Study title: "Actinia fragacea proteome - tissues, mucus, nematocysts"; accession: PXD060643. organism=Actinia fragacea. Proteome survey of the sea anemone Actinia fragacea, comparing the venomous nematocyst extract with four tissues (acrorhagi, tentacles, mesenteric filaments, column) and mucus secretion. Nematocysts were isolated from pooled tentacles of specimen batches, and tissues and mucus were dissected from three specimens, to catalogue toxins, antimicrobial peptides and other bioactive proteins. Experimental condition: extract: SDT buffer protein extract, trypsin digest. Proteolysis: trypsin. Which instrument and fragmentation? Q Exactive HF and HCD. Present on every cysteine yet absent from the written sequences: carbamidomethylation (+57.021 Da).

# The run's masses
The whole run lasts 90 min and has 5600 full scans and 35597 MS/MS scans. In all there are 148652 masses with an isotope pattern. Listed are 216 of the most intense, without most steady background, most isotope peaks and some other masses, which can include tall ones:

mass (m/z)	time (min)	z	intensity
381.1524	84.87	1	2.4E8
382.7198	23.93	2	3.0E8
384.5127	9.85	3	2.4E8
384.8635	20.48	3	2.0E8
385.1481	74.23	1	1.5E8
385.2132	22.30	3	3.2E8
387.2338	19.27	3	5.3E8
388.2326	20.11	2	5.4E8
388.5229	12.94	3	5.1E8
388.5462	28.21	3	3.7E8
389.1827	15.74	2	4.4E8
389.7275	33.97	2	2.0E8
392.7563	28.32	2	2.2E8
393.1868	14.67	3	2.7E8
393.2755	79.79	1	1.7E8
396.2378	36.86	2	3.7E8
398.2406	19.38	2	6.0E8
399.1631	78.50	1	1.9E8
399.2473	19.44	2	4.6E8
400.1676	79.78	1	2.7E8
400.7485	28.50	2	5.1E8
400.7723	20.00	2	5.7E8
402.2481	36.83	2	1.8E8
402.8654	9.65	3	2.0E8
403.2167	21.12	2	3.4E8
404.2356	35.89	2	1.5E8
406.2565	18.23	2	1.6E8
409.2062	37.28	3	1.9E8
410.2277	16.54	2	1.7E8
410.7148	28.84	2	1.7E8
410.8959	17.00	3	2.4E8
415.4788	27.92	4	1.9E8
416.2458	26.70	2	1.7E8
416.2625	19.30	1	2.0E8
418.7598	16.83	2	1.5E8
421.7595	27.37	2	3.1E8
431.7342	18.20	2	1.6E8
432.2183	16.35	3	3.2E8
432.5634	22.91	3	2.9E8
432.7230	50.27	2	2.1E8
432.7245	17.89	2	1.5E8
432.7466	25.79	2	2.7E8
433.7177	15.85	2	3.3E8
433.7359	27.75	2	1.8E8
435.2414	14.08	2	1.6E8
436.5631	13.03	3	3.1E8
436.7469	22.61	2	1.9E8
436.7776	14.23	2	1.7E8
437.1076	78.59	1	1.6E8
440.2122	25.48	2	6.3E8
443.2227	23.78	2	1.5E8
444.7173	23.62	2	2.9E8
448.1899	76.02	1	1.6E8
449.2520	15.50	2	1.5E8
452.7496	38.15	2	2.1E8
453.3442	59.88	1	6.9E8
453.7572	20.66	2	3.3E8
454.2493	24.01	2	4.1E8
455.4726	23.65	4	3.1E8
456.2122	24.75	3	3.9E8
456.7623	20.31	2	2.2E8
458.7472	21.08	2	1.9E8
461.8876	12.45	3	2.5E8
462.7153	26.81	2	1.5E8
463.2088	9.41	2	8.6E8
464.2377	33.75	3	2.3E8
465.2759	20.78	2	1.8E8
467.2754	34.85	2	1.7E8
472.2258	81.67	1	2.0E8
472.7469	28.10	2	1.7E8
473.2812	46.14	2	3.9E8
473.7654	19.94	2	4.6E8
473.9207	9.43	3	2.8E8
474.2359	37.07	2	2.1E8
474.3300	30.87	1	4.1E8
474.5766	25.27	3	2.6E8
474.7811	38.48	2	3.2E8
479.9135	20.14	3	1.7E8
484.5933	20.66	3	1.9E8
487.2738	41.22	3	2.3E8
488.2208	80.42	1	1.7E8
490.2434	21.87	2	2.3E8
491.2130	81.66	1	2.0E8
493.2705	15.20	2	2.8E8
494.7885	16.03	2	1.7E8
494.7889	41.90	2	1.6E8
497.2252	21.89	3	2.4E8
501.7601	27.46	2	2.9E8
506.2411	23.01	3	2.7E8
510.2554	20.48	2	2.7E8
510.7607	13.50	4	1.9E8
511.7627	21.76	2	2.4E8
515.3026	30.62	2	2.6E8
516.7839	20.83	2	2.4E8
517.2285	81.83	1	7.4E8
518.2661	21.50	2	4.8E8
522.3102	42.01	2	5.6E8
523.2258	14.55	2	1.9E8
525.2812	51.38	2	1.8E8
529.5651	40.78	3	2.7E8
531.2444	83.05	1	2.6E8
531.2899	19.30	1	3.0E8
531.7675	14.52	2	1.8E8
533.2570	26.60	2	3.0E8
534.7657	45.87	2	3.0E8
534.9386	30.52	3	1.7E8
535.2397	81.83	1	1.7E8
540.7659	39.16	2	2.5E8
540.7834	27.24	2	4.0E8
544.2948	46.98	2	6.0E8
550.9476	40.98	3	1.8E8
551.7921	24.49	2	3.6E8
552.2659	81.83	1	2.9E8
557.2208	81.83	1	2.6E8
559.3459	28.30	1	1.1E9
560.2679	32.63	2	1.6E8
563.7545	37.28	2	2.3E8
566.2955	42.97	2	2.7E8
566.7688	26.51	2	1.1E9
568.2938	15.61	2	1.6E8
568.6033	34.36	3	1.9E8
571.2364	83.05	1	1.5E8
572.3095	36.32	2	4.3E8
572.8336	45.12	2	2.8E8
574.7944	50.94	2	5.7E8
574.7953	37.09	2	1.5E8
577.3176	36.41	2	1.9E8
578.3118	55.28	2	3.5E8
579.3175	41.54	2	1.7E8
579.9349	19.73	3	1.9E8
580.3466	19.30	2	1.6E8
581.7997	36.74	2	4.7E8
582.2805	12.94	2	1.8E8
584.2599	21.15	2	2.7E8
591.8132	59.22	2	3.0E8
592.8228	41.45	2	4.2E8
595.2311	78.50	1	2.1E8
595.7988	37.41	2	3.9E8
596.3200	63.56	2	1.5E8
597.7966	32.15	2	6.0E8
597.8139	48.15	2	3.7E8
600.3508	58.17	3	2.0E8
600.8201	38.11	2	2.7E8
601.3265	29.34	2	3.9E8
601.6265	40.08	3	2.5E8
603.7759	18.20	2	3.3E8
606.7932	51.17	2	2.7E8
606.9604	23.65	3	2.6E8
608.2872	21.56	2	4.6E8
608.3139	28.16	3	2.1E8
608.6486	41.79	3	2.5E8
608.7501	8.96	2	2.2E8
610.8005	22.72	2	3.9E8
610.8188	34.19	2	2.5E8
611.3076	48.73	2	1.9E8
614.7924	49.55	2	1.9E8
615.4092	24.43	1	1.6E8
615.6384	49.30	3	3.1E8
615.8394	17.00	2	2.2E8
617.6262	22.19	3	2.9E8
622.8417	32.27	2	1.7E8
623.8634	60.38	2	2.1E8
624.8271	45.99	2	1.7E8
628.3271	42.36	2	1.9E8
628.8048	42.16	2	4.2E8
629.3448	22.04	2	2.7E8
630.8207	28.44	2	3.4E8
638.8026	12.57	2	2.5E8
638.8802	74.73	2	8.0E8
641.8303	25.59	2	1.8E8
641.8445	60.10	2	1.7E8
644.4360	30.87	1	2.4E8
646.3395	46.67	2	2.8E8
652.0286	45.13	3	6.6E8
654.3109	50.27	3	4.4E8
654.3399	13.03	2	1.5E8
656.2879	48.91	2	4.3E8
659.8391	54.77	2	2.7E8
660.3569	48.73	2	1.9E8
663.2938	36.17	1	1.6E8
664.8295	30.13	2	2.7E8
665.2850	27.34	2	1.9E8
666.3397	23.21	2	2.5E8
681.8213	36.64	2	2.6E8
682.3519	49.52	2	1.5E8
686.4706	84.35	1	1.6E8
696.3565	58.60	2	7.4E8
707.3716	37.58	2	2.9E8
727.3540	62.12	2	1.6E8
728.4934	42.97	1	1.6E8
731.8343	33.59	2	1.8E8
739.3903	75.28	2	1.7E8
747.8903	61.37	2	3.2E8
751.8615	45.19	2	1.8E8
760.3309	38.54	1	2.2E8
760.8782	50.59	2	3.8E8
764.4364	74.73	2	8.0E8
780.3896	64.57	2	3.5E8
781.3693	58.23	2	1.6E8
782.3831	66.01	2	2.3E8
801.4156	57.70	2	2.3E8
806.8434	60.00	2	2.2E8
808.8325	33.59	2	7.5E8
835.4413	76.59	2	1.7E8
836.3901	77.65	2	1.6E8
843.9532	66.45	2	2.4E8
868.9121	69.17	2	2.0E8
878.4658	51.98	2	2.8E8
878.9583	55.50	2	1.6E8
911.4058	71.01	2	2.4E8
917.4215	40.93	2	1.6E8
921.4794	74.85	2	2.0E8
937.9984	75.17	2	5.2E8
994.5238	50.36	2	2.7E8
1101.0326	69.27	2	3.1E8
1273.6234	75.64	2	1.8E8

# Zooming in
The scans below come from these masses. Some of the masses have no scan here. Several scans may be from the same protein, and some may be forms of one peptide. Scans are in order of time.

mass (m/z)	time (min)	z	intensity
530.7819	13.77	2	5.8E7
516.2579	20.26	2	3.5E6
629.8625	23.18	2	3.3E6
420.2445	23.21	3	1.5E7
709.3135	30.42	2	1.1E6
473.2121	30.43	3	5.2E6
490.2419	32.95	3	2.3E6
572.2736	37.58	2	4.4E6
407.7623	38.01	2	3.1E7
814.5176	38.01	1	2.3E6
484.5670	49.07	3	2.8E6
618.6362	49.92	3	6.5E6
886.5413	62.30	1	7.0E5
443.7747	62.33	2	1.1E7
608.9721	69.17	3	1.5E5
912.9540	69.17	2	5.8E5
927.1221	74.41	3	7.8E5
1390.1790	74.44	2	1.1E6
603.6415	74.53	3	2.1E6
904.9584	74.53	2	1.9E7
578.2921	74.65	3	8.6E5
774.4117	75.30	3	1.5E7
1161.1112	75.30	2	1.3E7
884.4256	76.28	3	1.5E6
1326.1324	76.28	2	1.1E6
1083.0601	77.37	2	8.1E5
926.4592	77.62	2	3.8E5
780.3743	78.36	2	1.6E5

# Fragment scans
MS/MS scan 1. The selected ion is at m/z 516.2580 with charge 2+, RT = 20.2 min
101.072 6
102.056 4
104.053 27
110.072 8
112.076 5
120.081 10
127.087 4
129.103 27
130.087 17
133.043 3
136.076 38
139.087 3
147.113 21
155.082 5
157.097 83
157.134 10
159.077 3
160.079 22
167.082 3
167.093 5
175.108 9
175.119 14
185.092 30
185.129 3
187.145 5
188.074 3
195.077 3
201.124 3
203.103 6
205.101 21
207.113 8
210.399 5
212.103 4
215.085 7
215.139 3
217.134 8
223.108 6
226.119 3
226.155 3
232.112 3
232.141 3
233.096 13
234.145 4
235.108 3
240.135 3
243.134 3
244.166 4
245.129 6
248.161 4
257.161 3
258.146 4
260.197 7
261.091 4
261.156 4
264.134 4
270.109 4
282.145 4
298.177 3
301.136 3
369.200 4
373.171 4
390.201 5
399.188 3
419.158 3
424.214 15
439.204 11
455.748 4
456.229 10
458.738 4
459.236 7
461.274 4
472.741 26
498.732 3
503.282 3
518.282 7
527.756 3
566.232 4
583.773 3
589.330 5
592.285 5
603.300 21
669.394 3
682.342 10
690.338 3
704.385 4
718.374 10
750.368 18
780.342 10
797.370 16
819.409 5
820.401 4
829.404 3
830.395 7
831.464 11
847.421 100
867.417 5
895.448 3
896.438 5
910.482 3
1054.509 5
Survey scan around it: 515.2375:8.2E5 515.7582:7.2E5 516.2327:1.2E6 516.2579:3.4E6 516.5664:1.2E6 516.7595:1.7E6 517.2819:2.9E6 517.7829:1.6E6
Explained peaks: {"175.119": "y1", "232.141": "y2", "369.200": "y3", "456.229": "y4", "603.300": "y5", "750.368": "y6", "847.421": "y7", "424.214": "y7(2+)", "472.741": "y8(2+)", "185.092": "b2", "282.145": "b3", "439.204": "y4-NH3", "829.404": "y7-H2O", "830.395": "y7-NH3", "167.082": "b2-H2O", "264.134": "b3-H2O", "157.097": "a2", "207.113": "FS-CO internal", "217.134": "PF-CO internal", "235.108": "FS internal", "245.129": "PF internal", "110.072": "imm H", "120.081": "imm F"}
Proposed peptide: SPPFFSHGR (confidence 0.99)

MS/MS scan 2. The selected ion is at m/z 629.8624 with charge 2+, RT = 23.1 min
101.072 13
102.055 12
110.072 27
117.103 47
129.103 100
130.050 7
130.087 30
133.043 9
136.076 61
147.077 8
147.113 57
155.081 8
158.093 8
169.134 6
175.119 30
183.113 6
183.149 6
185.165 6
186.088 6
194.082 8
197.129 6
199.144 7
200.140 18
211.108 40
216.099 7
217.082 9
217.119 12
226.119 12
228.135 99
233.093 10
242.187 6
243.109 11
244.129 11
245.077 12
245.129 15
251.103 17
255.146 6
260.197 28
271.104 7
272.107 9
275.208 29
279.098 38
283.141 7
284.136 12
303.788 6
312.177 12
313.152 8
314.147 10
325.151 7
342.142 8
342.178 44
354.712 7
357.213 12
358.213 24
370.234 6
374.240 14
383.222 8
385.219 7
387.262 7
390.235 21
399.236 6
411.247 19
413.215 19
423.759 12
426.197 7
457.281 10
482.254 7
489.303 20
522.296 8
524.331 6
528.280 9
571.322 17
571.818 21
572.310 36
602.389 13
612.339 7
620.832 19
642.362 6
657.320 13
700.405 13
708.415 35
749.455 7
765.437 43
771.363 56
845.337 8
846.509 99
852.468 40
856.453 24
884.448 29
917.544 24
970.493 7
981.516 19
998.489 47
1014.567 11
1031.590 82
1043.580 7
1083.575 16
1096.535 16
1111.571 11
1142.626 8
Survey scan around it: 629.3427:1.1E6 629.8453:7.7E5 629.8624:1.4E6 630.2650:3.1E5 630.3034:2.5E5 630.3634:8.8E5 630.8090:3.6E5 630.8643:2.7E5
Explained peaks: {"147.113": "y1", "275.208": "y2", "390.235": "y3", "489.303": "y4", "602.389": "y5", "749.455": "y6", "846.509": "y7", "423.759": "y7(2+)", "917.544": "y8", "1031.590": "y9", "228.135": "b2", "342.178": "b3", "413.215": "b4", "129.103": "y1-H2O", "130.087": "y1-NH3", "1014.567": "y9-NH3", "1142.626": "y10-NH3", "571.322": "y10-H2O(2+)", "571.818": "y10-NH3(2+)", "211.108": "b2-NH3", "325.151": "b3-NH3", "852.468": "b8-NH3", "200.140": "a2", "385.219": "a4", "283.141": "NAP internal", "314.147": "QNA internal", "358.213": "PFI internal", "457.281": "PFIV internal", "572.310": "PFIVD internal", "700.405": "PFIVDK internal", "101.072": "imm Q"}
Proposed peptide: VQNAPFIVDKK (confidence 0.99)

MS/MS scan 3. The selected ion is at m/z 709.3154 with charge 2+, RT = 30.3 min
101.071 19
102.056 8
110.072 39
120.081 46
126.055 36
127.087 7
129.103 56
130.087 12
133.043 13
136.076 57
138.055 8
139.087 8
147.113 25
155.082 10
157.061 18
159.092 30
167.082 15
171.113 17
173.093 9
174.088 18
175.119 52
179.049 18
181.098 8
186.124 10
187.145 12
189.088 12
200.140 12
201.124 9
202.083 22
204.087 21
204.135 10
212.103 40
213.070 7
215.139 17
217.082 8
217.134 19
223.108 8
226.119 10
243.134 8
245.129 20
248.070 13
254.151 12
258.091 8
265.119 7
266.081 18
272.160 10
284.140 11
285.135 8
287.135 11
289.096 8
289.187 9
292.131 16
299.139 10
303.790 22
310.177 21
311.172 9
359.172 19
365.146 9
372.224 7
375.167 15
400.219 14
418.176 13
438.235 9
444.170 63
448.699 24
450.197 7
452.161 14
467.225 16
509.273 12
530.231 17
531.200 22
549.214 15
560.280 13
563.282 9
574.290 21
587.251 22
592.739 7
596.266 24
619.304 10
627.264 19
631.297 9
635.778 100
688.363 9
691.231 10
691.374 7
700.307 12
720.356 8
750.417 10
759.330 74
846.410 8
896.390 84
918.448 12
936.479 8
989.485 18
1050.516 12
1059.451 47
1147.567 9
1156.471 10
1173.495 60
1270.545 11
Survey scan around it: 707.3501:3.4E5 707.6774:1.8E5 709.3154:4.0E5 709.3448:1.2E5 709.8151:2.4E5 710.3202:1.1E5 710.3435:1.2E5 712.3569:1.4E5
Explained peaks: {"175.119": "y1", "467.225": "y3", "596.266": "y4", "759.330": "y5", "896.390": "y6", "448.699": "y6(2+)", "1059.451": "y7", "530.231": "y7(2+)", "1173.495": "y8", "587.251": "y8(2+)", "1270.545": "y9", "635.778": "y9(2+)", "245.129": "b2", "359.172": "b3", "287.135": "y2-NH3", "450.197": "y3-NH3", "1156.471": "y8-NH3", "627.264": "y9-NH3(2+)", "217.134": "a2", "700.307": "p-H2O(2+)", "212.103": "PN internal", "375.167": "PNY internal", "102.056": "imm E", "110.072": "imm H", "120.081": "imm F", "136.076": "imm Y"}
Proposed peptide: FPNYHYEYER (confidence 0.99)

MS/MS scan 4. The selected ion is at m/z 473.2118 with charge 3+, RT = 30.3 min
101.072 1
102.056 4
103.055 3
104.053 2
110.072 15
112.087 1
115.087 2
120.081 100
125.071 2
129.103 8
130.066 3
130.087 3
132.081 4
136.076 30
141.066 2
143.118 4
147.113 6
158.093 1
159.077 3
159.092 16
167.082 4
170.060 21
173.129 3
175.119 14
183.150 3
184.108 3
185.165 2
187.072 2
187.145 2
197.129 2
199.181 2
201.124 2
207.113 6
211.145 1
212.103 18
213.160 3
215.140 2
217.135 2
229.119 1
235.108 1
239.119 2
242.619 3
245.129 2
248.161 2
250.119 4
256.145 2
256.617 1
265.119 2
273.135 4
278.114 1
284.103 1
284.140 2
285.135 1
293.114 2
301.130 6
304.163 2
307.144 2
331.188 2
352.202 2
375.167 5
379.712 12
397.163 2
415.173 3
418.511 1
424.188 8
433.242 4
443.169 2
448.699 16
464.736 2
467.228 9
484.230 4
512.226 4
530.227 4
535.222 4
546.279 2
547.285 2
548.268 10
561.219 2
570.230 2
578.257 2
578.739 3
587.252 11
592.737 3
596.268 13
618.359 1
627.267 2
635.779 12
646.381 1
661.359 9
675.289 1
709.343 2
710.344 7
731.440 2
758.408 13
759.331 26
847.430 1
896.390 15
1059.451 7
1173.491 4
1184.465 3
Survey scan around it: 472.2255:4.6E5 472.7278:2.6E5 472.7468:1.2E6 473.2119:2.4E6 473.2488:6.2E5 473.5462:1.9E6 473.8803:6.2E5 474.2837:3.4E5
The same neutral mass as scan 3, in a different charge state and at about the same time. Shared peaks include that scan's y5, y6, y6(2+), y7, y7(2+), y8, y8(2+) and y9(2+).
Explained peaks: {"175.119": "y1", "304.163": "y2", "467.228": "y3", "596.268": "y4", "759.331": "y5", "896.390": "y6", "448.699": "y6(2+)", "1059.451": "y7", "530.227": "y7(2+)", "1173.491": "y8", "587.252": "y8(2+)", "635.779": "y9(2+)", "424.188": "y9(3+)", "245.129": "b2", "158.093": "y1-NH3", "578.257": "y4-H2O", "578.739": "y8-NH3(2+)", "627.267": "y9-NH3(2+)", "217.135": "a2", "184.108": "PN-CO internal", "212.103": "PN internal", "250.119": "NY-CO internal", "265.119": "YE-CO internal", "273.135": "YH-CO internal", "278.114": "NY internal", "293.114": "YE internal", "301.130": "YH internal", "375.167": "PNY internal", "415.173": "NYH internal", "512.226": "PNYH internal", "675.289": "PNYHY internal", "102.056": "imm E", "110.072": "imm H", "112.087": "imm R-NH3", "120.081": "imm F", "136.076": "imm Y"}
Proposed peptide: FPNYHYEYER (confidence 0.99)

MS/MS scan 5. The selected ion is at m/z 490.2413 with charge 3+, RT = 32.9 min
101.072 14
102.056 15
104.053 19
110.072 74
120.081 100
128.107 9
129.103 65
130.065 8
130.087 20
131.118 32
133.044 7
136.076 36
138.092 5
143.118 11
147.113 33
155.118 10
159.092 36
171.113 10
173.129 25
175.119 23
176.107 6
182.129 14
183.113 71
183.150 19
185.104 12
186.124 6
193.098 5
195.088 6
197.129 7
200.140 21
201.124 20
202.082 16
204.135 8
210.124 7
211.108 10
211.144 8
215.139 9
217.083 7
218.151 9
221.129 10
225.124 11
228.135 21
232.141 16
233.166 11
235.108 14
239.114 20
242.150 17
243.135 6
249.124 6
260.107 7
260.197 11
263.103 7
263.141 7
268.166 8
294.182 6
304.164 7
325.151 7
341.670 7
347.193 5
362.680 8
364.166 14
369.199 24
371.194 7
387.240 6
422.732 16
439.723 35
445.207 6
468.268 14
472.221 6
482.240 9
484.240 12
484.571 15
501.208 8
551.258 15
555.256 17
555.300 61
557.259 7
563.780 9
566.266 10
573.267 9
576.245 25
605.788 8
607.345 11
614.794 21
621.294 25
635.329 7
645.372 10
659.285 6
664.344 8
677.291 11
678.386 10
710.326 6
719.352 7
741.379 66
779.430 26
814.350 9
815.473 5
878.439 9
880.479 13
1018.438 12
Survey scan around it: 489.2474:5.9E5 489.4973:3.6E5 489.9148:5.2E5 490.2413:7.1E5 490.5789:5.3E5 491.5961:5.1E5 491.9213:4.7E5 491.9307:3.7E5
Explained peaks: {"175.119": "y1", "232.141": "y2", "369.199": "y3", "185.104": "y3(2+)", "468.268": "y4", "555.300": "y5", "741.379": "y6", "371.194": "y6(2+)", "878.439": "y7", "439.723": "y7(2+)", "563.780": "y9(2+)", "621.294": "y10(2+)", "228.135": "b2", "362.680": "y6-NH3(2+)", "210.124": "b2-H2O", "211.108": "b2-NH3", "325.151": "b3-H2O", "472.221": "b4-H2O", "573.267": "b5-H2O", "710.326": "b6-H2O", "101.072": "a1", "200.140": "a2", "484.240": "p-H2O(3+)", "484.571": "p-NH3(3+)", "501.208": "DFTH internal", "110.072": "imm H", "120.081": "imm F", "159.092": "imm W"}
Proposed peptide: QVDFTHWSVHGR (confidence 0.99)

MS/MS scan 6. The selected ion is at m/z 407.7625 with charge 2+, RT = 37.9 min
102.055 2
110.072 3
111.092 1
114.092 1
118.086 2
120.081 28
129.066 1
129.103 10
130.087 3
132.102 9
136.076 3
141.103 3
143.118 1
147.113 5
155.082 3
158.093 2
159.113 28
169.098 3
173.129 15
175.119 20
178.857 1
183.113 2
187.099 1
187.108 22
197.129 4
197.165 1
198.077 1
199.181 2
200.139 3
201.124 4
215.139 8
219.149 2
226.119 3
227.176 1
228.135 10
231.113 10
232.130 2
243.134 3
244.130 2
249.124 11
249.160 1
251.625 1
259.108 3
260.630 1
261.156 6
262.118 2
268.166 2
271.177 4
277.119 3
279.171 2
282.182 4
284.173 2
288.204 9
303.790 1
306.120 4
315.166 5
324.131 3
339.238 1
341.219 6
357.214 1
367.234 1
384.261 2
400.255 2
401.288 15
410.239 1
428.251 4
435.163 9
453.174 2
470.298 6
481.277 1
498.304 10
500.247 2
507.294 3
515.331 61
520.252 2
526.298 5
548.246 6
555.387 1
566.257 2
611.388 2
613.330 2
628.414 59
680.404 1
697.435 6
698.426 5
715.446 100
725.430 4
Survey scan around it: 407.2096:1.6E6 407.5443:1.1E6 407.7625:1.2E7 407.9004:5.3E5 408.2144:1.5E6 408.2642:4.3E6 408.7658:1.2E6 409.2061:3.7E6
Explained peaks: {"175.119": "y1", "288.204": "y2", "401.288": "y3", "515.331": "y4", "628.414": "y5", "715.446": "y6", "187.108": "b2", "158.093": "y1-NH3", "271.177": "y2-NH3", "384.261": "y3-NH3", "498.304": "y4-NH3", "611.388": "y5-NH3", "697.435": "y6-H2O", "698.426": "y6-NH3", "169.098": "b2-H2O", "282.182": "b3-H2O", "159.113": "a2", "173.129": "SI-CO internal", "183.113": "SI-H2O internal", "199.181": "LI-CO internal", "200.139": "IN-CO internal", "201.124": "SI internal", "227.176": "LI internal", "228.135": "IN internal", "315.166": "SIN internal", "341.219": "INL internal", "428.251": "SINL internal"}
Proposed peptide: VSINLIR (confidence 0.99)

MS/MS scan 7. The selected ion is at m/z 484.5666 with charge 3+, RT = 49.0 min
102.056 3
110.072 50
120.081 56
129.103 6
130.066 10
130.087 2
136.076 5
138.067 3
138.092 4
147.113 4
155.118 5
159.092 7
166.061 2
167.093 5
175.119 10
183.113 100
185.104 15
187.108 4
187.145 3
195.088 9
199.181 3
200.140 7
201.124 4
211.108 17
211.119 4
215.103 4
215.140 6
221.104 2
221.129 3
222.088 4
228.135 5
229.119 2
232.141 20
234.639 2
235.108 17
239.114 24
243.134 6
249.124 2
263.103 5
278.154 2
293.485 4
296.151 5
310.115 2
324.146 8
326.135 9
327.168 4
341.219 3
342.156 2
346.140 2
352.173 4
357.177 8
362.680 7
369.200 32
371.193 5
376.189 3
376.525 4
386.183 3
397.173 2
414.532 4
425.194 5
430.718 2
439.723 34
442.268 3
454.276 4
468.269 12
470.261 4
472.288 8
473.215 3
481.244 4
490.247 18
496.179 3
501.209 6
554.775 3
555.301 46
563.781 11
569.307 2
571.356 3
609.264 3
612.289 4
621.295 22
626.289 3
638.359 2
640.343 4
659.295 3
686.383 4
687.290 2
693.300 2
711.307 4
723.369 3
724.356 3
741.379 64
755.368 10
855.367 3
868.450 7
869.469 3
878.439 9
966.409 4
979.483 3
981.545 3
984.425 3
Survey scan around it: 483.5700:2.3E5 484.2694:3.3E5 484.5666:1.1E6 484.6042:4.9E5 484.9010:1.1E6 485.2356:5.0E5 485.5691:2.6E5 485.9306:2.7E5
Against scan 5, this peptide measures about 17.02 Da lighter. Recurring here: scan 5's y4, y5, y6, y6(2+), y7, y7(2+), y9(2+) and y10(2+). Shifted by that mass: that scan's b2 to 211.108.
Explained peaks: {"175.119": "y1", "232.141": "y2", "369.200": "y3", "185.104": "y3(2+)", "468.269": "y4", "234.639": "y4(2+)", "555.301": "y5", "278.154": "y5(2+)", "741.379": "y6", "371.193": "y6(2+)", "878.439": "y7", "439.723": "y7(2+)", "979.483": "y8", "490.247": "y8(2+)", "563.781": "y9(2+)", "376.189": "y9(3+)", "621.295": "y10(2+)", "414.532": "y10(3+)", "211.108": "b2", "326.135": "b3", "711.307": "b6", "984.425": "b8", "352.173": "y3-NH3", "723.369": "y6-H2O", "724.356": "y6-NH3", "362.680": "y6-NH3(2+)", "430.718": "y7-H2O(2+)", "481.244": "y8-H2O(2+)", "554.775": "y9-H2O(2+)", "612.289": "y10-H2O(2+)", "693.300": "b6-H2O", "966.409": "b8-H2O", "183.113": "a2", "167.093": "HG-CO internal", "187.108": "SV internal", "195.088": "HG internal", "211.119": "TH-CO internal", "215.103": "VD internal", "221.104": "TH-H2O internal", "221.129": "FT-CO internal", "235.108": "DF-CO internal", "239.114": "TH internal", "249.124": "FT internal", "263.103": "DF internal", "296.151": "HW-CO internal", "324.146": "HW internal", "386.183": "FTH internal", "425.194": "THW internal", "501.209": "DFTH internal", "110.072": "imm H", "120.081": "imm F", "159.092": "imm W"}
Proposed peptide: (pyro)-QVDFTHWSVHGR (confidence 0.99)

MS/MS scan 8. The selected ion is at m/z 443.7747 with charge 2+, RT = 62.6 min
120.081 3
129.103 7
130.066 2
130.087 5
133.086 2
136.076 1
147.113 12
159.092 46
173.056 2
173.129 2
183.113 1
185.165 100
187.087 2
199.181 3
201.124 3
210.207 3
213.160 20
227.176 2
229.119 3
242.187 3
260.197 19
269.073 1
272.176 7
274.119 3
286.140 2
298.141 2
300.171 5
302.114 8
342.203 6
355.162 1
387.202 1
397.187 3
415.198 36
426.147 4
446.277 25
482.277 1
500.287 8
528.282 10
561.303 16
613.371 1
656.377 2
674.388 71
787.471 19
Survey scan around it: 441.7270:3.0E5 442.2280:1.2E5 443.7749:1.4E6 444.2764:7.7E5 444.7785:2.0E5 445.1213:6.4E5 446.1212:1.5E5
Explained peaks: {"147.113": "y1", "260.197": "y2", "446.277": "y3", "561.303": "y4", "674.388": "y5", "787.471": "y6", "213.160": "b2", "129.103": "y1-H2O", "130.087": "y1-NH3", "242.187": "y2-H2O", "656.377": "y5-H2O", "185.165": "a2", "199.181": "IL-CO internal", "201.124": "LD-CO internal", "227.176": "IL internal", "229.119": "LD internal", "272.176": "WL-CO internal", "274.119": "DW-CO internal", "300.171": "WL internal", "302.114": "DW internal", "342.203": "ILD internal", "415.198": "LDW internal", "528.282": "ILDW internal", "159.092": "imm W"}
Proposed peptide: VILDWLK (confidence 0.95)

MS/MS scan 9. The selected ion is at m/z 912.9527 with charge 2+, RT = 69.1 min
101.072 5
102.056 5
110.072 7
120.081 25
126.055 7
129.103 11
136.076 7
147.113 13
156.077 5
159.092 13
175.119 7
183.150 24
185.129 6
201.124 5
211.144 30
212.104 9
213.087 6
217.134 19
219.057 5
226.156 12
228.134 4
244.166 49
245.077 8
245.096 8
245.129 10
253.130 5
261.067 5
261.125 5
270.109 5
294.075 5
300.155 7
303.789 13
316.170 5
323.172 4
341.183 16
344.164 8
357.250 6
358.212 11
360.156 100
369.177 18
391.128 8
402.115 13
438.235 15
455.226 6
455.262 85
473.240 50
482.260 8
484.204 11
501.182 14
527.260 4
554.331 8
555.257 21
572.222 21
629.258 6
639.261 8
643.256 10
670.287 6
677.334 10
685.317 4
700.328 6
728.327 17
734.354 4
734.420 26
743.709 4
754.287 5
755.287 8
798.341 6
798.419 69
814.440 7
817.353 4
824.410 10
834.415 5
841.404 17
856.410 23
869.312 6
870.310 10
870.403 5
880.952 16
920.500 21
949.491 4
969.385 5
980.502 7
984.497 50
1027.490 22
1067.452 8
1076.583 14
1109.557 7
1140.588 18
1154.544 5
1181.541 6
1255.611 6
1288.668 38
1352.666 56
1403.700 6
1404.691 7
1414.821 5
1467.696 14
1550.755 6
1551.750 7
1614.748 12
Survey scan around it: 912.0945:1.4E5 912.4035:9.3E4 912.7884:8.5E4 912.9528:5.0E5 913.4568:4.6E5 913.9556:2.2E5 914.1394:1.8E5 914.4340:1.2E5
Explained peaks: {"147.113": "y1", "244.166": "y2", "455.262": "y4", "554.331": "y5", "798.419": "y7", "984.497": "y8", "1140.588": "y10", "1255.611": "y11", "1352.666": "y12", "734.354": "y13(2+)", "856.410": "y15(2+)", "211.144": "b2", "358.212": "b3", "473.240": "b4", "685.317": "b6", "841.404": "b8", "1027.490": "b9", "1467.696": "b13", "129.103": "y1-H2O", "226.156": "y2-H2O", "341.183": "y3-NH3", "438.235": "y4-NH3", "734.420": "y7-CH4SO", "920.500": "y8-CH4SO", "1076.583": "y10-CH4SO", "1288.668": "y12-CH4SO", "1403.700": "y13-CH4SO", "1550.755": "y14-CH4SO", "824.410": "y15-CH4SO(2+)", "455.226": "b4-H2O", "183.150": "a2", "880.952": "p-CH4SO(2+)", "212.104": "PN internal", "213.087": "DP internal", "217.134": "PF-CO internal", "245.096": "PM(ox) internal", "245.129": "PF internal", "270.109": "PDG internal", "344.164": "PM(ox)V internal", "360.156": "PFD internal", "369.177": "PDGV internal", "555.257": "PDGVW internal", "629.258": "PFDPDG internal", "120.081": "imm F", "159.092": "imm W", "1551.750": "y14-CH4SO+i"}
Proposed peptide: IPFDPDGVWPM(ox)VPNPK (confidence 0.99)

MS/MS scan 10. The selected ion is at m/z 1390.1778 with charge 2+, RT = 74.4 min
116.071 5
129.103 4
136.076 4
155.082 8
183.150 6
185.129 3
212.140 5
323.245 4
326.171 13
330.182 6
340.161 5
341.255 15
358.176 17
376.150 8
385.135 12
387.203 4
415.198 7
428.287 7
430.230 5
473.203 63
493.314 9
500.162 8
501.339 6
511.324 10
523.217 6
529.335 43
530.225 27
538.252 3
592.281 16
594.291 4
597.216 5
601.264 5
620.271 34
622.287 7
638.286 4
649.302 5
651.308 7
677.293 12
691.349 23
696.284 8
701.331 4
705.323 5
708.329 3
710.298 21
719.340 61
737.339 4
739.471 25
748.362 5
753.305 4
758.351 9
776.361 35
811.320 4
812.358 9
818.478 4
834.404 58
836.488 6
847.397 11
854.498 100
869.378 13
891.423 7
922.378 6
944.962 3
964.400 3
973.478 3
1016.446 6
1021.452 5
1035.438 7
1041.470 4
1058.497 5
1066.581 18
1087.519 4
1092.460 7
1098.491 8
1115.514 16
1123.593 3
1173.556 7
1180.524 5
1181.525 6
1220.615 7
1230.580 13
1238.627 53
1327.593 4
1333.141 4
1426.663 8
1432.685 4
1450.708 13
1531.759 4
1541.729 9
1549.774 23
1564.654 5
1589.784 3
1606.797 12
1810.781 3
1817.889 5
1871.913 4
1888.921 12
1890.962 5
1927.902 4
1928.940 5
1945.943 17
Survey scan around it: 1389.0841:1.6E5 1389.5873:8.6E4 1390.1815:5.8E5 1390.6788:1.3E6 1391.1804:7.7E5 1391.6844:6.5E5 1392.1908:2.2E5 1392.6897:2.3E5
Explained peaks: {"116.071": "y1", "834.404": "y7", "891.423": "y8", "1173.556": "y11", "1230.580": "y12", "1541.729": "y15", "341.255": "b3", "428.287": "b4", "529.335": "b5", "739.471": "b7", "854.498": "b8", "1066.581": "b10", "1123.593": "b11", "1238.627": "b12", "1450.708": "b14", "1549.774": "b15", "1606.797": "b16", "1817.889": "b18", "1888.921": "b19", "944.962": "b19(2+)", "1945.943": "b20", "973.478": "b20(2+)", "622.287": "y5-H2O", "719.340": "y6-H2O", "1058.497": "y10-H2O", "1426.663": "y14-H2O", "1810.781": "y18-H2O", "323.245": "b3-H2O", "511.324": "b5-H2O", "836.488": "b8-H2O", "1220.615": "b12-H2O", "1432.685": "b14-H2O", "1531.759": "b15-H2O", "1589.784": "b16-NH3", "1871.913": "b19-NH3", "1928.940": "b20-NH3", "501.339": "a5", "155.082": "GP internal", "326.171": "PID internal", "340.161": "GPNA internal", "358.176": "PPY internal", "376.150": "PYD internal", "385.135": "DPDG internal", "415.198": "GPPY internal", "473.203": "PPYD internal", "523.217": "PYDF internal", "538.252": "PIDPD internal", "597.216": "PDGDPD internal", "620.271": "PPYDF internal", "136.076": "imm Y"}
Proposed peptide: KLVSTPIDPDGDPDVGPNAGPPYDFVP (confidence 0.99)

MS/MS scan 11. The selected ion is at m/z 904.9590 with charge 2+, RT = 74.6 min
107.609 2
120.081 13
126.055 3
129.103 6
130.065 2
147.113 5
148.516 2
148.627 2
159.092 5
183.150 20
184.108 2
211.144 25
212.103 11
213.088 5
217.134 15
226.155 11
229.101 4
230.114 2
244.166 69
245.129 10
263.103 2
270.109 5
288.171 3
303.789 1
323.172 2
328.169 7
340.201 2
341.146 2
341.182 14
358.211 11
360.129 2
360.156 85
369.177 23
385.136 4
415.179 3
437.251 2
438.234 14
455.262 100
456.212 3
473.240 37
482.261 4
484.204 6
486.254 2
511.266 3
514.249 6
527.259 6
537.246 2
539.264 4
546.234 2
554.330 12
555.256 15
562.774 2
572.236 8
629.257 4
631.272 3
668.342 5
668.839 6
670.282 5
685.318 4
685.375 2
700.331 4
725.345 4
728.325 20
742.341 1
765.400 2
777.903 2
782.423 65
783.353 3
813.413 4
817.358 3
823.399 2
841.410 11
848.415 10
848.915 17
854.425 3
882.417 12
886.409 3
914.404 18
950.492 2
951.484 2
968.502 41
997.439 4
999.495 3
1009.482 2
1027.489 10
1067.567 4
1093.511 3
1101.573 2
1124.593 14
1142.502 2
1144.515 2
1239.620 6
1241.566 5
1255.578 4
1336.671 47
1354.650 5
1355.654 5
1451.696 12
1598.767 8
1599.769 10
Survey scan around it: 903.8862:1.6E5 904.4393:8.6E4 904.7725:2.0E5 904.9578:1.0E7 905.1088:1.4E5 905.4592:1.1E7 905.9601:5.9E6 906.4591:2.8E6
Compared with scan 9, the neutral mass is about 15.99 Da lighter. Shared peaks include scan 9's b4, b6, b8, b9, y1, y2, y4 and y5. Shifted by that mass: that scan's b13 to 1451.696, y7 to 782.423, y8 to 968.502, y10 to 1124.593, y11 to 1239.620.
Explained peaks: {"147.113": "y1", "244.166": "y2", "455.262": "y4", "554.330": "y5", "685.375": "y6", "782.423": "y7", "968.502": "y8", "1067.567": "y9", "1124.593": "y10", "1239.620": "y11", "1336.671": "y12", "668.839": "y12(2+)", "1598.767": "y14", "848.415": "y15(2+)", "211.144": "b2", "358.211": "b3", "473.240": "b4", "685.318": "b6", "742.341": "b7", "841.410": "b8", "1027.489": "b9", "1255.578": "b11", "1354.650": "b12", "1451.696": "b13", "129.103": "y1-H2O", "226.155": "y2-H2O", "341.182": "y3-NH3", "437.251": "y4-H2O", "438.234": "y4-NH3", "668.342": "y6-NH3", "765.400": "y7-NH3", "951.484": "y8-NH3", "340.201": "b3-H2O", "823.399": "b8-H2O", "1009.482": "b9-H2O", "183.150": "a2", "813.413": "a8", "999.495": "a9", "184.108": "PN-CO internal", "212.103": "PN internal", "213.088": "DP internal", "217.134": "PF-CO internal", "229.101": "PM internal", "245.129": "PF internal", "263.103": "FD internal", "270.109": "PDG internal", "328.169": "PMV internal", "360.156": "PFD internal", "369.177": "PDGV internal", "385.136": "DPDG internal", "415.179": "WPM internal", "514.249": "VWPM internal", "539.264": "PMVPN internal", "555.256": "PDGVW internal", "572.236": "PFDPD internal", "629.257": "PFDPDG internal", "120.081": "imm F", "159.092": "imm W", "848.915": "y15(2+)+i", "1355.654": "b12+i", "1599.769": "y14+i"}
Proposed peptide: IPFDPDGVWPMVPNPK (confidence 0.99)

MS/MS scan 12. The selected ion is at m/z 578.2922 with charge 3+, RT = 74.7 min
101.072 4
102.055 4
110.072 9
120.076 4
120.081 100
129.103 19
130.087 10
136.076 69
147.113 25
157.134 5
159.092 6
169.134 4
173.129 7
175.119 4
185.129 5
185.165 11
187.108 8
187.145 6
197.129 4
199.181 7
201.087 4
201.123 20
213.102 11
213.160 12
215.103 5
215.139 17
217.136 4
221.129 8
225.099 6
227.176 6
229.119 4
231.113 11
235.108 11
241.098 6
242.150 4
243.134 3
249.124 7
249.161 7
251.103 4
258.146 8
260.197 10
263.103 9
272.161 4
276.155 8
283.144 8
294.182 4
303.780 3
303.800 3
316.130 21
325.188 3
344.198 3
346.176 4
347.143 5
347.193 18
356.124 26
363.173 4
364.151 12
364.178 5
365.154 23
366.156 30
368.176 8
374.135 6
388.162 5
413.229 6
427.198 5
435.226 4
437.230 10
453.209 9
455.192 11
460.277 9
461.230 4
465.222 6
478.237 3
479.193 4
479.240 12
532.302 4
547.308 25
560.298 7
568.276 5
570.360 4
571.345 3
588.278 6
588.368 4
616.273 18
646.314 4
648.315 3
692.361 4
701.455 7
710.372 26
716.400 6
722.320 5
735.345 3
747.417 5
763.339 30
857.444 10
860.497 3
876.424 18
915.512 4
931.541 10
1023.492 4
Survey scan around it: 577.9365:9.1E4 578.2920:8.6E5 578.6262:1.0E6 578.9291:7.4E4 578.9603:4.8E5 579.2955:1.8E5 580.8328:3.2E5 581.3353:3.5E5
Explained peaks: {"147.113": "y1", "276.155": "y2", "347.193": "y3", "460.277": "y4", "547.308": "y5", "710.372": "y6", "857.444": "y7", "229.119": "b2", "453.209": "b4", "616.273": "b5", "763.339": "b6", "876.424": "b7", "1023.492": "b8", "129.103": "y1-H2O", "130.087": "y1-NH3", "258.146": "y2-H2O", "692.361": "y6-H2O", "201.123": "a2", "588.278": "a5", "735.345": "a6", "157.134": "IA-CO internal", "185.129": "IA internal", "201.087": "AE internal", "225.099": "SH internal", "251.103": "YS internal", "272.161": "SIA internal", "388.162": "SHY internal", "435.226": "YSIA internal", "102.055": "imm E", "110.072": "imm H", "120.081": "imm F", "136.076": "imm Y"}
Proposed peptide: DLSHYFLFYSIAEK (confidence 0.99)

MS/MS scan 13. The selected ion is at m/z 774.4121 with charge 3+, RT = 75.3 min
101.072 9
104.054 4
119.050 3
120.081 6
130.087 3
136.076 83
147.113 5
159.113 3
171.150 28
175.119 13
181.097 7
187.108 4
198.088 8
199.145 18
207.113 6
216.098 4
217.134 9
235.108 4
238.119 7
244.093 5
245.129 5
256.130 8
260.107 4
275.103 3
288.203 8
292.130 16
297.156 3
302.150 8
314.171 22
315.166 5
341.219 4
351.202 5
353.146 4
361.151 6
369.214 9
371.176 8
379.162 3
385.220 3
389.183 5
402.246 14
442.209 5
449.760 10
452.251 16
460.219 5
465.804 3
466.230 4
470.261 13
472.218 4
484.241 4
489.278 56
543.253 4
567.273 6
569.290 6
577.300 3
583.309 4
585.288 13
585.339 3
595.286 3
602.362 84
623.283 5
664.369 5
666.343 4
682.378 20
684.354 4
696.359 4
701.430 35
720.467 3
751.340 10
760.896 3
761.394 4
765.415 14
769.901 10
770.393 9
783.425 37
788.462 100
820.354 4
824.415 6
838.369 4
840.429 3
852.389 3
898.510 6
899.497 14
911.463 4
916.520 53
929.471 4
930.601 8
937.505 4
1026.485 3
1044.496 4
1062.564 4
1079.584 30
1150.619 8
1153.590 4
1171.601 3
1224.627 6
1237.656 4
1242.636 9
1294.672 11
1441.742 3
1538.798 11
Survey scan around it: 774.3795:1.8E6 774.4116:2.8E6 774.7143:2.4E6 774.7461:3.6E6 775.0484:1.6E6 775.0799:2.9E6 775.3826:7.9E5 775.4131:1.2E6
Explained peaks: {"175.119": "y1", "288.203": "y2", "402.246": "y3", "489.278": "y4", "602.362": "y5", "701.430": "y6", "788.462": "y7", "916.520": "y8", "1079.584": "y9", "1150.619": "y10", "1237.656": "y11", "1294.672": "y12", "1441.742": "y13", "1538.798": "y14", "769.901": "y14(2+)", "583.309": "b6", "783.425": "b8", "1171.601": "b12", "1242.636": "b13", "385.220": "y3-NH3", "585.339": "y5-NH3", "898.510": "y8-H2O", "899.497": "y8-NH3", "449.760": "y8-H2O(2+)", "1062.564": "y9-NH3", "760.896": "y14-H2O(2+)", "761.394": "y14-NH3(2+)", "765.415": "b8-H2O", "1153.590": "b12-H2O", "1224.627": "b13-H2O", "159.113": "SV-CO internal", "187.108": "SV internal", "198.088": "QS-H2O internal", "207.113": "AY-CO internal", "216.098": "QS internal", "217.134": "PF-CO internal", "235.108": "AY internal", "238.119": "PGT-H2O internal", "245.129": "PF internal", "256.130": "PGT internal", "292.130": "YQ internal", "297.156": "QSV-H2O internal", "302.150": "PFG internal", "315.166": "QSV internal", "361.151": "YQS-H2O internal", "369.214": "PGTL internal", "379.162": "YQS internal", "389.183": "SPFG internal", "460.219": "PFGSA internal", "623.283": "PFGSAY internal", "101.072": "imm Q", "120.081": "imm F", "136.076": "imm Y"}
Proposed peptide: IVDPGTLSPFGSAYQSVLSNIR (confidence 0.99)

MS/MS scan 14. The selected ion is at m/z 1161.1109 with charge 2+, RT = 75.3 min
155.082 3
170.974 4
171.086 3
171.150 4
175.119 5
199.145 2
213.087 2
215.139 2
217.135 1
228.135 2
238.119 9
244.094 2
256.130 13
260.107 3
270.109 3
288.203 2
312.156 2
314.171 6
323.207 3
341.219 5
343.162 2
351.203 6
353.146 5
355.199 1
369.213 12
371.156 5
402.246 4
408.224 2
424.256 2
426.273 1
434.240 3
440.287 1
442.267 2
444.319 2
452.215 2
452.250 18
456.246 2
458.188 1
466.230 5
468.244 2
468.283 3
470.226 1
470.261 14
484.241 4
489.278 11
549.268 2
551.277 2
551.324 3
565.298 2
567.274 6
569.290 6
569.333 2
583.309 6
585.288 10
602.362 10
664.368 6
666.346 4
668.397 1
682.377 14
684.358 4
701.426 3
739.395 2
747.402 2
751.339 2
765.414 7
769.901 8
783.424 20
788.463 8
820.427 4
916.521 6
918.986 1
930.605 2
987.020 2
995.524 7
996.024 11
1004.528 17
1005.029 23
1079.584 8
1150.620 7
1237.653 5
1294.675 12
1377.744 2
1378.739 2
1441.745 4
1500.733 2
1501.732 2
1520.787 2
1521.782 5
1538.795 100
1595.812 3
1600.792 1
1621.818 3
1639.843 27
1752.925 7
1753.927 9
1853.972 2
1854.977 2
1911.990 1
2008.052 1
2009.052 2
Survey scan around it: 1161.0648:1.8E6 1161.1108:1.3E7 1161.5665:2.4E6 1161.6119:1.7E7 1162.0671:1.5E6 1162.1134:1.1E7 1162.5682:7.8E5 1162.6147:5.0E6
The same neutral mass as scan 13, in a different charge state and at about the same time. The peaks in common include scan 13's y8, y9, y10, y11, y12, y13, y14 and y14(2+).
Explained peaks: {"175.119": "y1", "288.203": "y2", "402.246": "y3", "489.278": "y4", "602.362": "y5", "701.426": "y6", "788.463": "y7", "916.521": "y8", "1079.584": "y9", "1150.620": "y10", "1237.653": "y11", "1294.675": "y12", "1441.745": "y13", "1538.795": "y14", "769.901": "y14(2+)", "583.309": "b6", "783.424": "b8", "1520.787": "y14-H2O", "1521.782": "y14-NH3", "565.298": "b6-H2O", "765.414": "b8-H2O", "238.119": "PGT-H2O internal", "256.130": "PGT internal", "270.109": "DPG internal", "312.156": "VDP internal", "369.213": "PGTL internal", "371.156": "DPGT internal", "456.246": "PGTLS internal"}
Proposed peptide: IVDPGTLSPFGSAYQSVLSNIR (confidence 0.99)
Apparently also in the isolation window: GADVDLEDEGECTPLYIAILK, 2+, precursor 1161.07. Ions: b3 244.094, b4 343.162, y4 444.319, b5 458.188, y8 930.605, y12 1377.744, y14 1621.818

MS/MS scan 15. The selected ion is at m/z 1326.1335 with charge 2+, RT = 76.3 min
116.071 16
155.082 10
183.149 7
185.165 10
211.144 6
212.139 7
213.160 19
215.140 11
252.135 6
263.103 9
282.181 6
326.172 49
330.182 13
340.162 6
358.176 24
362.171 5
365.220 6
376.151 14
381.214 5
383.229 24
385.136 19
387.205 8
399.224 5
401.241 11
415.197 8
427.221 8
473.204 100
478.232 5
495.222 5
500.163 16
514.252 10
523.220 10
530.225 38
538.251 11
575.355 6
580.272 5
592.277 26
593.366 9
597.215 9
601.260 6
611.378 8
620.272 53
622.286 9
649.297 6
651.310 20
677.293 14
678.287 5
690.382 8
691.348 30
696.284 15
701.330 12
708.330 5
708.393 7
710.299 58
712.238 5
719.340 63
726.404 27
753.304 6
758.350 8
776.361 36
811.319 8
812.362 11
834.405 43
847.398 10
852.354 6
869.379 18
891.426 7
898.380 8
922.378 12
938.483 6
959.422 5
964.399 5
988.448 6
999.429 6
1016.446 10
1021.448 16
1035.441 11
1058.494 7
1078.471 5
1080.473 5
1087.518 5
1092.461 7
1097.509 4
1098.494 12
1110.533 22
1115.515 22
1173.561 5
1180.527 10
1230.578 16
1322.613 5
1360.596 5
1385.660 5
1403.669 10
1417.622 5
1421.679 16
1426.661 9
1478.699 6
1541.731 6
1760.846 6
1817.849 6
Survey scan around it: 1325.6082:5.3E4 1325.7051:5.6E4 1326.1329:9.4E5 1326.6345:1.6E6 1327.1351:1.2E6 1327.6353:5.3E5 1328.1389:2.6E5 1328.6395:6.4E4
Against scan 10, this peptide measures about 128.09 Da lighter. Recurring here: that scan's y1, y7, y8, y11, y12 and y15. Moved by the same mass: that scan's b3 to 213.160 (b2 here), b5 to 401.241 (b4 here), b7 to 611.378 (b6 here), b8 to 726.404 (b7 here), b10 to 938.483 (b9 here).
Explained peaks: {"116.071": "y1", "215.140": "y2", "834.405": "y7", "891.426": "y8", "1173.561": "y11", "1230.578": "y12", "1541.731": "y15", "213.160": "b2", "401.241": "b4", "611.378": "b6", "726.404": "b7", "938.483": "b9", "1110.533": "b11", "1322.613": "b13", "1421.679": "b14", "1478.699": "b15", "1760.846": "b18", "1817.849": "b19", "622.286": "y5-H2O", "719.340": "y6-H2O", "1058.494": "y10-H2O", "1426.661": "y14-H2O", "282.181": "b3-H2O", "383.229": "b4-H2O", "593.366": "b6-H2O", "708.393": "b7-H2O", "1403.669": "b14-H2O", "185.165": "a2", "252.135": "GPP internal", "326.172": "PID internal", "340.162": "GPNA internal", "358.176": "PPY internal", "362.171": "DFV internal", "376.151": "PYD internal", "385.136": "DPDG internal", "399.224": "STPI internal", "415.197": "GPPY internal", "427.221": "TPID internal", "473.204": "PPYD internal", "523.220": "PYDF internal", "538.251": "PIDPD internal", "580.272": "PDVGPN internal", "597.215": "PDGDPD internal", "620.272": "PPYDF internal"}
Proposed peptide: LVSTPIDPDGDPDVGPNAGPPYDFVP (confidence 0.99)

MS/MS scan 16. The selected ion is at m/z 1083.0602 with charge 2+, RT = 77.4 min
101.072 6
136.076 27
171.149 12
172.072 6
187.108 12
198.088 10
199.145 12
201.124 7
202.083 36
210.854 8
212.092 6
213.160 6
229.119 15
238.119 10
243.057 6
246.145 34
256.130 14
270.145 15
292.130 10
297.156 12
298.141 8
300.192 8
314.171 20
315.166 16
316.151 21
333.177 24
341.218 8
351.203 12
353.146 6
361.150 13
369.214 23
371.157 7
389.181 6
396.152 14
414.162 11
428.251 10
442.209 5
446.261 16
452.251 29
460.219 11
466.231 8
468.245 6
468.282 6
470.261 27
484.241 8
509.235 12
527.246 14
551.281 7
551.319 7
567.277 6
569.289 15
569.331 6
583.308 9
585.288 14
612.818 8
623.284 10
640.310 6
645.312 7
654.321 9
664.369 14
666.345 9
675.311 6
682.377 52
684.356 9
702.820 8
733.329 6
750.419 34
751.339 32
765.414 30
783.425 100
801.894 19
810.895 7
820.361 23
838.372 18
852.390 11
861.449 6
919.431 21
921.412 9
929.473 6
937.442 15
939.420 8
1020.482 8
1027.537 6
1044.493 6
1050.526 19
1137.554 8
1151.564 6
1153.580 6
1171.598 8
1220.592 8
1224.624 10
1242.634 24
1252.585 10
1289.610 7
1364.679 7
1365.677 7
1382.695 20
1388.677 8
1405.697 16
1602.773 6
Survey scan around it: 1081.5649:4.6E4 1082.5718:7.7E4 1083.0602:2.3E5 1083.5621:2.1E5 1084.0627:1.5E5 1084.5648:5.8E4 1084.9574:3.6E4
Compared with scan 14, the neutral mass is about 156.10 Da lighter. The peaks in common include that scan's b6 and b8. Shifted by that mass: scan 14's y3 to 246.145 (y2 here), y4 to 333.177 (y3 here), y5 to 446.261 (y4 here), y14 to 1382.695 (y13 here).
Explained peaks: {"246.145": "y2", "333.177": "y3", "446.261": "y4", "1382.695": "y13", "213.160": "b2", "583.308": "b6", "783.425": "b8", "1027.537": "b10", "1171.598": "b12", "1242.634": "b13", "1405.697": "b14", "229.119": "y2-NH3", "315.166": "y3-H2O", "316.151": "y3-NH3", "428.251": "y4-H2O", "1364.679": "y13-H2O", "1365.677": "y13-NH3", "765.414": "b8-H2O", "1153.580": "b12-H2O", "1224.624": "b13-H2O", "1602.773": "b16-H2O", "300.192": "a3", "238.119": "PGT-H2O internal", "256.130": "PGT internal", "292.130": "FGS internal", "369.214": "PGTL internal", "371.157": "DPGT internal", "389.181": "SPFG internal", "460.219": "PFGSA internal", "623.284": "PFGSAY internal", "101.072": "imm Q", "136.076": "imm Y"}
Proposed peptide: IVDPGTLSPFGSAYQSVLSNI (confidence 0.99)

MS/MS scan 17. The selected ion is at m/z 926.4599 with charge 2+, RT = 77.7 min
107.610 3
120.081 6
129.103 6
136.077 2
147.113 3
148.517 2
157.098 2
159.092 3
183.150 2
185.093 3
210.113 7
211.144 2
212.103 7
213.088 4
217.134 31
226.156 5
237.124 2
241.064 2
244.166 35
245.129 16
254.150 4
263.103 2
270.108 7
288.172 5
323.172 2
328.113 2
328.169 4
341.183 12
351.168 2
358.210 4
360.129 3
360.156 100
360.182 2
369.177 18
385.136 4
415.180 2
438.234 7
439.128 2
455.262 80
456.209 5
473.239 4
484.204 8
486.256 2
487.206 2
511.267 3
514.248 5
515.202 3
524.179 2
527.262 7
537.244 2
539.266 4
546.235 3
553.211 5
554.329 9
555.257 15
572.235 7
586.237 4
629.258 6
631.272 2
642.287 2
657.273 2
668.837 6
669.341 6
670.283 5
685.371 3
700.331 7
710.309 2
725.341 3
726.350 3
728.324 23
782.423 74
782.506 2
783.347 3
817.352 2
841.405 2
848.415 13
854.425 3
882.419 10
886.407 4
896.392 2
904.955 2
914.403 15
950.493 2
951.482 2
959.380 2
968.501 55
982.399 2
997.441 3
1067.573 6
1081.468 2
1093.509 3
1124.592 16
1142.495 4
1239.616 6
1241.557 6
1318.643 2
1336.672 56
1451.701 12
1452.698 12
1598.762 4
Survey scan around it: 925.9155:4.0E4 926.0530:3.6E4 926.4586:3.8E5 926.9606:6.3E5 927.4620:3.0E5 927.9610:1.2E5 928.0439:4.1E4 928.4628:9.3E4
Relative to scan 11, this peptide measures about 43.00 Da heavier. Shared peaks include scan 11's y8, y9, y10, y11, y12, y12(2+), y14 and y15(2+). Shifted by that mass: scan 11's b2 to 254.150, b6 to 728.324.
Explained peaks: {"147.113": "y1", "244.166": "y2", "358.210": "y3", "455.262": "y4", "554.329": "y5", "685.371": "y6", "782.423": "y7", "968.501": "y8", "1067.573": "y9", "1124.592": "y10", "1239.616": "y11", "1336.672": "y12", "668.837": "y12(2+)", "1451.701": "y13", "726.350": "y13(2+)", "1598.762": "y14", "848.415": "y15(2+)", "157.098": "b1", "254.150": "b2", "728.324": "b6", "341.183": "y3-NH3", "438.234": "y4-NH3", "951.482": "y8-NH3", "710.309": "b6-H2O", "129.103": "a1", "226.156": "a2", "700.331": "a6", "185.093": "DP-CO internal", "212.103": "PN internal", "213.088": "DP internal", "217.134": "PF-CO internal", "245.129": "PF internal", "263.103": "FD internal", "270.108": "PDG internal", "328.113": "DPD internal", "328.169": "PMV internal", "360.156": "PFD internal", "369.177": "PDGV internal", "385.136": "DPDG internal", "415.180": "WPM internal", "514.248": "VWPM internal", "539.266": "PMVPN internal", "555.257": "PDGVW internal", "572.235": "PFDPD internal", "629.258": "PFDPDG internal", "120.081": "imm F", "159.092": "imm W", "669.341": "y12(2+)+i", "1452.698": "y13+i"}
Proposed peptide: (carb)-IPFDPDGVWPMVPNPK (confidence 0.90)

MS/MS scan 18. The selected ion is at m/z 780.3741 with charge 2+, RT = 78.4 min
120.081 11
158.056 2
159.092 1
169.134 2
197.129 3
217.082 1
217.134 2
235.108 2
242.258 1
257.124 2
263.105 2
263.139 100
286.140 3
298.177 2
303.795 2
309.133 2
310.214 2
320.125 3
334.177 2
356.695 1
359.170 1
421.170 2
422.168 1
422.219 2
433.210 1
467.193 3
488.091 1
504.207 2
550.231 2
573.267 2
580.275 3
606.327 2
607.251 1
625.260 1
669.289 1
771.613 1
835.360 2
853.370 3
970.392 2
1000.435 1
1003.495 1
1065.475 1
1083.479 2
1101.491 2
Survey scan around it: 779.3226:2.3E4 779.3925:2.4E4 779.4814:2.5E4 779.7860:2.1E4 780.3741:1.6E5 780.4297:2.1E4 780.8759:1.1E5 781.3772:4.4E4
Explained peaks: {"263.139": "y2", "286.140": "b3", "433.210": "b4", "580.275": "b5", "853.370": "b8", "1000.435": "b9", "1101.491": "b10", "835.360": "b8-H2O", "1083.479": "b10-H2O", "169.134": "PV-CO internal", "197.129": "PV internal", "235.108": "FS internal", "263.105": "DF internal", "298.177": "TPV internal", "320.125": "GDF internal", "421.170": "FSAD internal", "467.193": "GDFF internal", "120.081": "imm F"}
Proposed peptide: IGDFFSADFTPVPF (confidence 0.99)

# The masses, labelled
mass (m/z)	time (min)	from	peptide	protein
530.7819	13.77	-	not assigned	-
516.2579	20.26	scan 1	SPPFFSHGR	Uncharacterized protein LOC116294985 (A0A6P8I0Y9)
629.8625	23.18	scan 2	VQNAPFIVDKK	Uncharacterized protein LOC116294985 (A0A6P8I0Y9)
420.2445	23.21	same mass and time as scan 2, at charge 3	VQNAPFIVDKK	Uncharacterized protein LOC116294985 (A0A6P8I0Y9)
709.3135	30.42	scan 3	FPNYHYEYER	Uncharacterized protein LOC116294985 (A0A6P8I0Y9)
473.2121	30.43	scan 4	FPNYHYEYER	Uncharacterized protein LOC116294985 (A0A6P8I0Y9)
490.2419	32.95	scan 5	QVDFTHWSVHGR	Uncharacterized protein LOC116294985 (A0A6P8I0Y9)
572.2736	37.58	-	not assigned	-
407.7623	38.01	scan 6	VSINLIR	Uncharacterized protein LOC116294985 (A0A6P8I0Y9)
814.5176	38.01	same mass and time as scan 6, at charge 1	VSINLIR	Uncharacterized protein LOC116294985 (A0A6P8I0Y9)
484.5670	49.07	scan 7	(pyro)-QVDFTHWSVHGR	Uncharacterized protein LOC116294985 (A0A6P8I0Y9)
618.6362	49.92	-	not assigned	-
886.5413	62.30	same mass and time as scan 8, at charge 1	VILDWLK	Uncharacterized protein LOC116294985 (A0A6P8I0Y9)
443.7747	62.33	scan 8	VILDWLK	Uncharacterized protein LOC116294985 (A0A6P8I0Y9)
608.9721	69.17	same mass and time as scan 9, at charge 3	IPFDPDGVWPM(ox)VPNPK	Uncharacterized protein LOC116294985 (A0A6P8I0Y9)
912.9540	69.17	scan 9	IPFDPDGVWPM(ox)VPNPK	Uncharacterized protein LOC116294985 (A0A6P8I0Y9)
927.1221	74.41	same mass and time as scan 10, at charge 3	KLVSTPIDPDGDPDVGPNAGPPYDFVP	Uncharacterized protein LOC116294985 (A0A6P8I0Y9)
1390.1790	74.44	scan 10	KLVSTPIDPDGDPDVGPNAGPPYDFVP	Uncharacterized protein LOC116294985 (A0A6P8I0Y9)
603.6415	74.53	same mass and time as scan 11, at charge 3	IPFDPDGVWPMVPNPK	Uncharacterized protein LOC116294985 (A0A6P8I0Y9)
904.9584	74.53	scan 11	IPFDPDGVWPMVPNPK	Uncharacterized protein LOC116294985 (A0A6P8I0Y9)
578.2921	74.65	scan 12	DLSHYFLFYSIAEK	Uncharacterized protein LOC116294985 (A0A6P8I0Y9)
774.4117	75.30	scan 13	IVDPGTLSPFGSAYQSVLSNIR	Uncharacterized protein LOC116294985 (A0A6P8I0Y9)
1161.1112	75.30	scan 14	IVDPGTLSPFGSAYQSVLSNIR	Uncharacterized protein LOC116294985 (A0A6P8I0Y9)
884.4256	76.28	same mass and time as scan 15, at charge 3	LVSTPIDPDGDPDVGPNAGPPYDFVP	Uncharacterized protein LOC116294985 (A0A6P8I0Y9)
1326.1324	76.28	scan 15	LVSTPIDPDGDPDVGPNAGPPYDFVP	Uncharacterized protein LOC116294985 (A0A6P8I0Y9)
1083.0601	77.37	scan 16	IVDPGTLSPFGSAYQSVLSNI	Uncharacterized protein LOC116294985 (A0A6P8I0Y9)
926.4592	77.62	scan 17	(carb)-IPFDPDGVWPMVPNPK	Uncharacterized protein LOC116294985 (A0A6P8I0Y9)
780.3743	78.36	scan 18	IGDFFSADFTPVPF	Uncharacterized protein LOC116294985 (A0A6P8I0Y9)

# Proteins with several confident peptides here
- Scans 1, 2, 3, 4, 5, 6, 7, 8, 9, 10, 11, 12, 13, 14, 15, 16, 17 and 18: 13 peptides of Uncharacterized protein LOC116294985 (LOC116294985, A0A6P8I0Y9, Actinia tenebrosa). These scans cover residues 176-189, 196-217, 279-287, 296-306, 629-635, 745-751, 853-862, 898-909, 948-961, 999-1014 and 1069-1095 of its 1095 residues.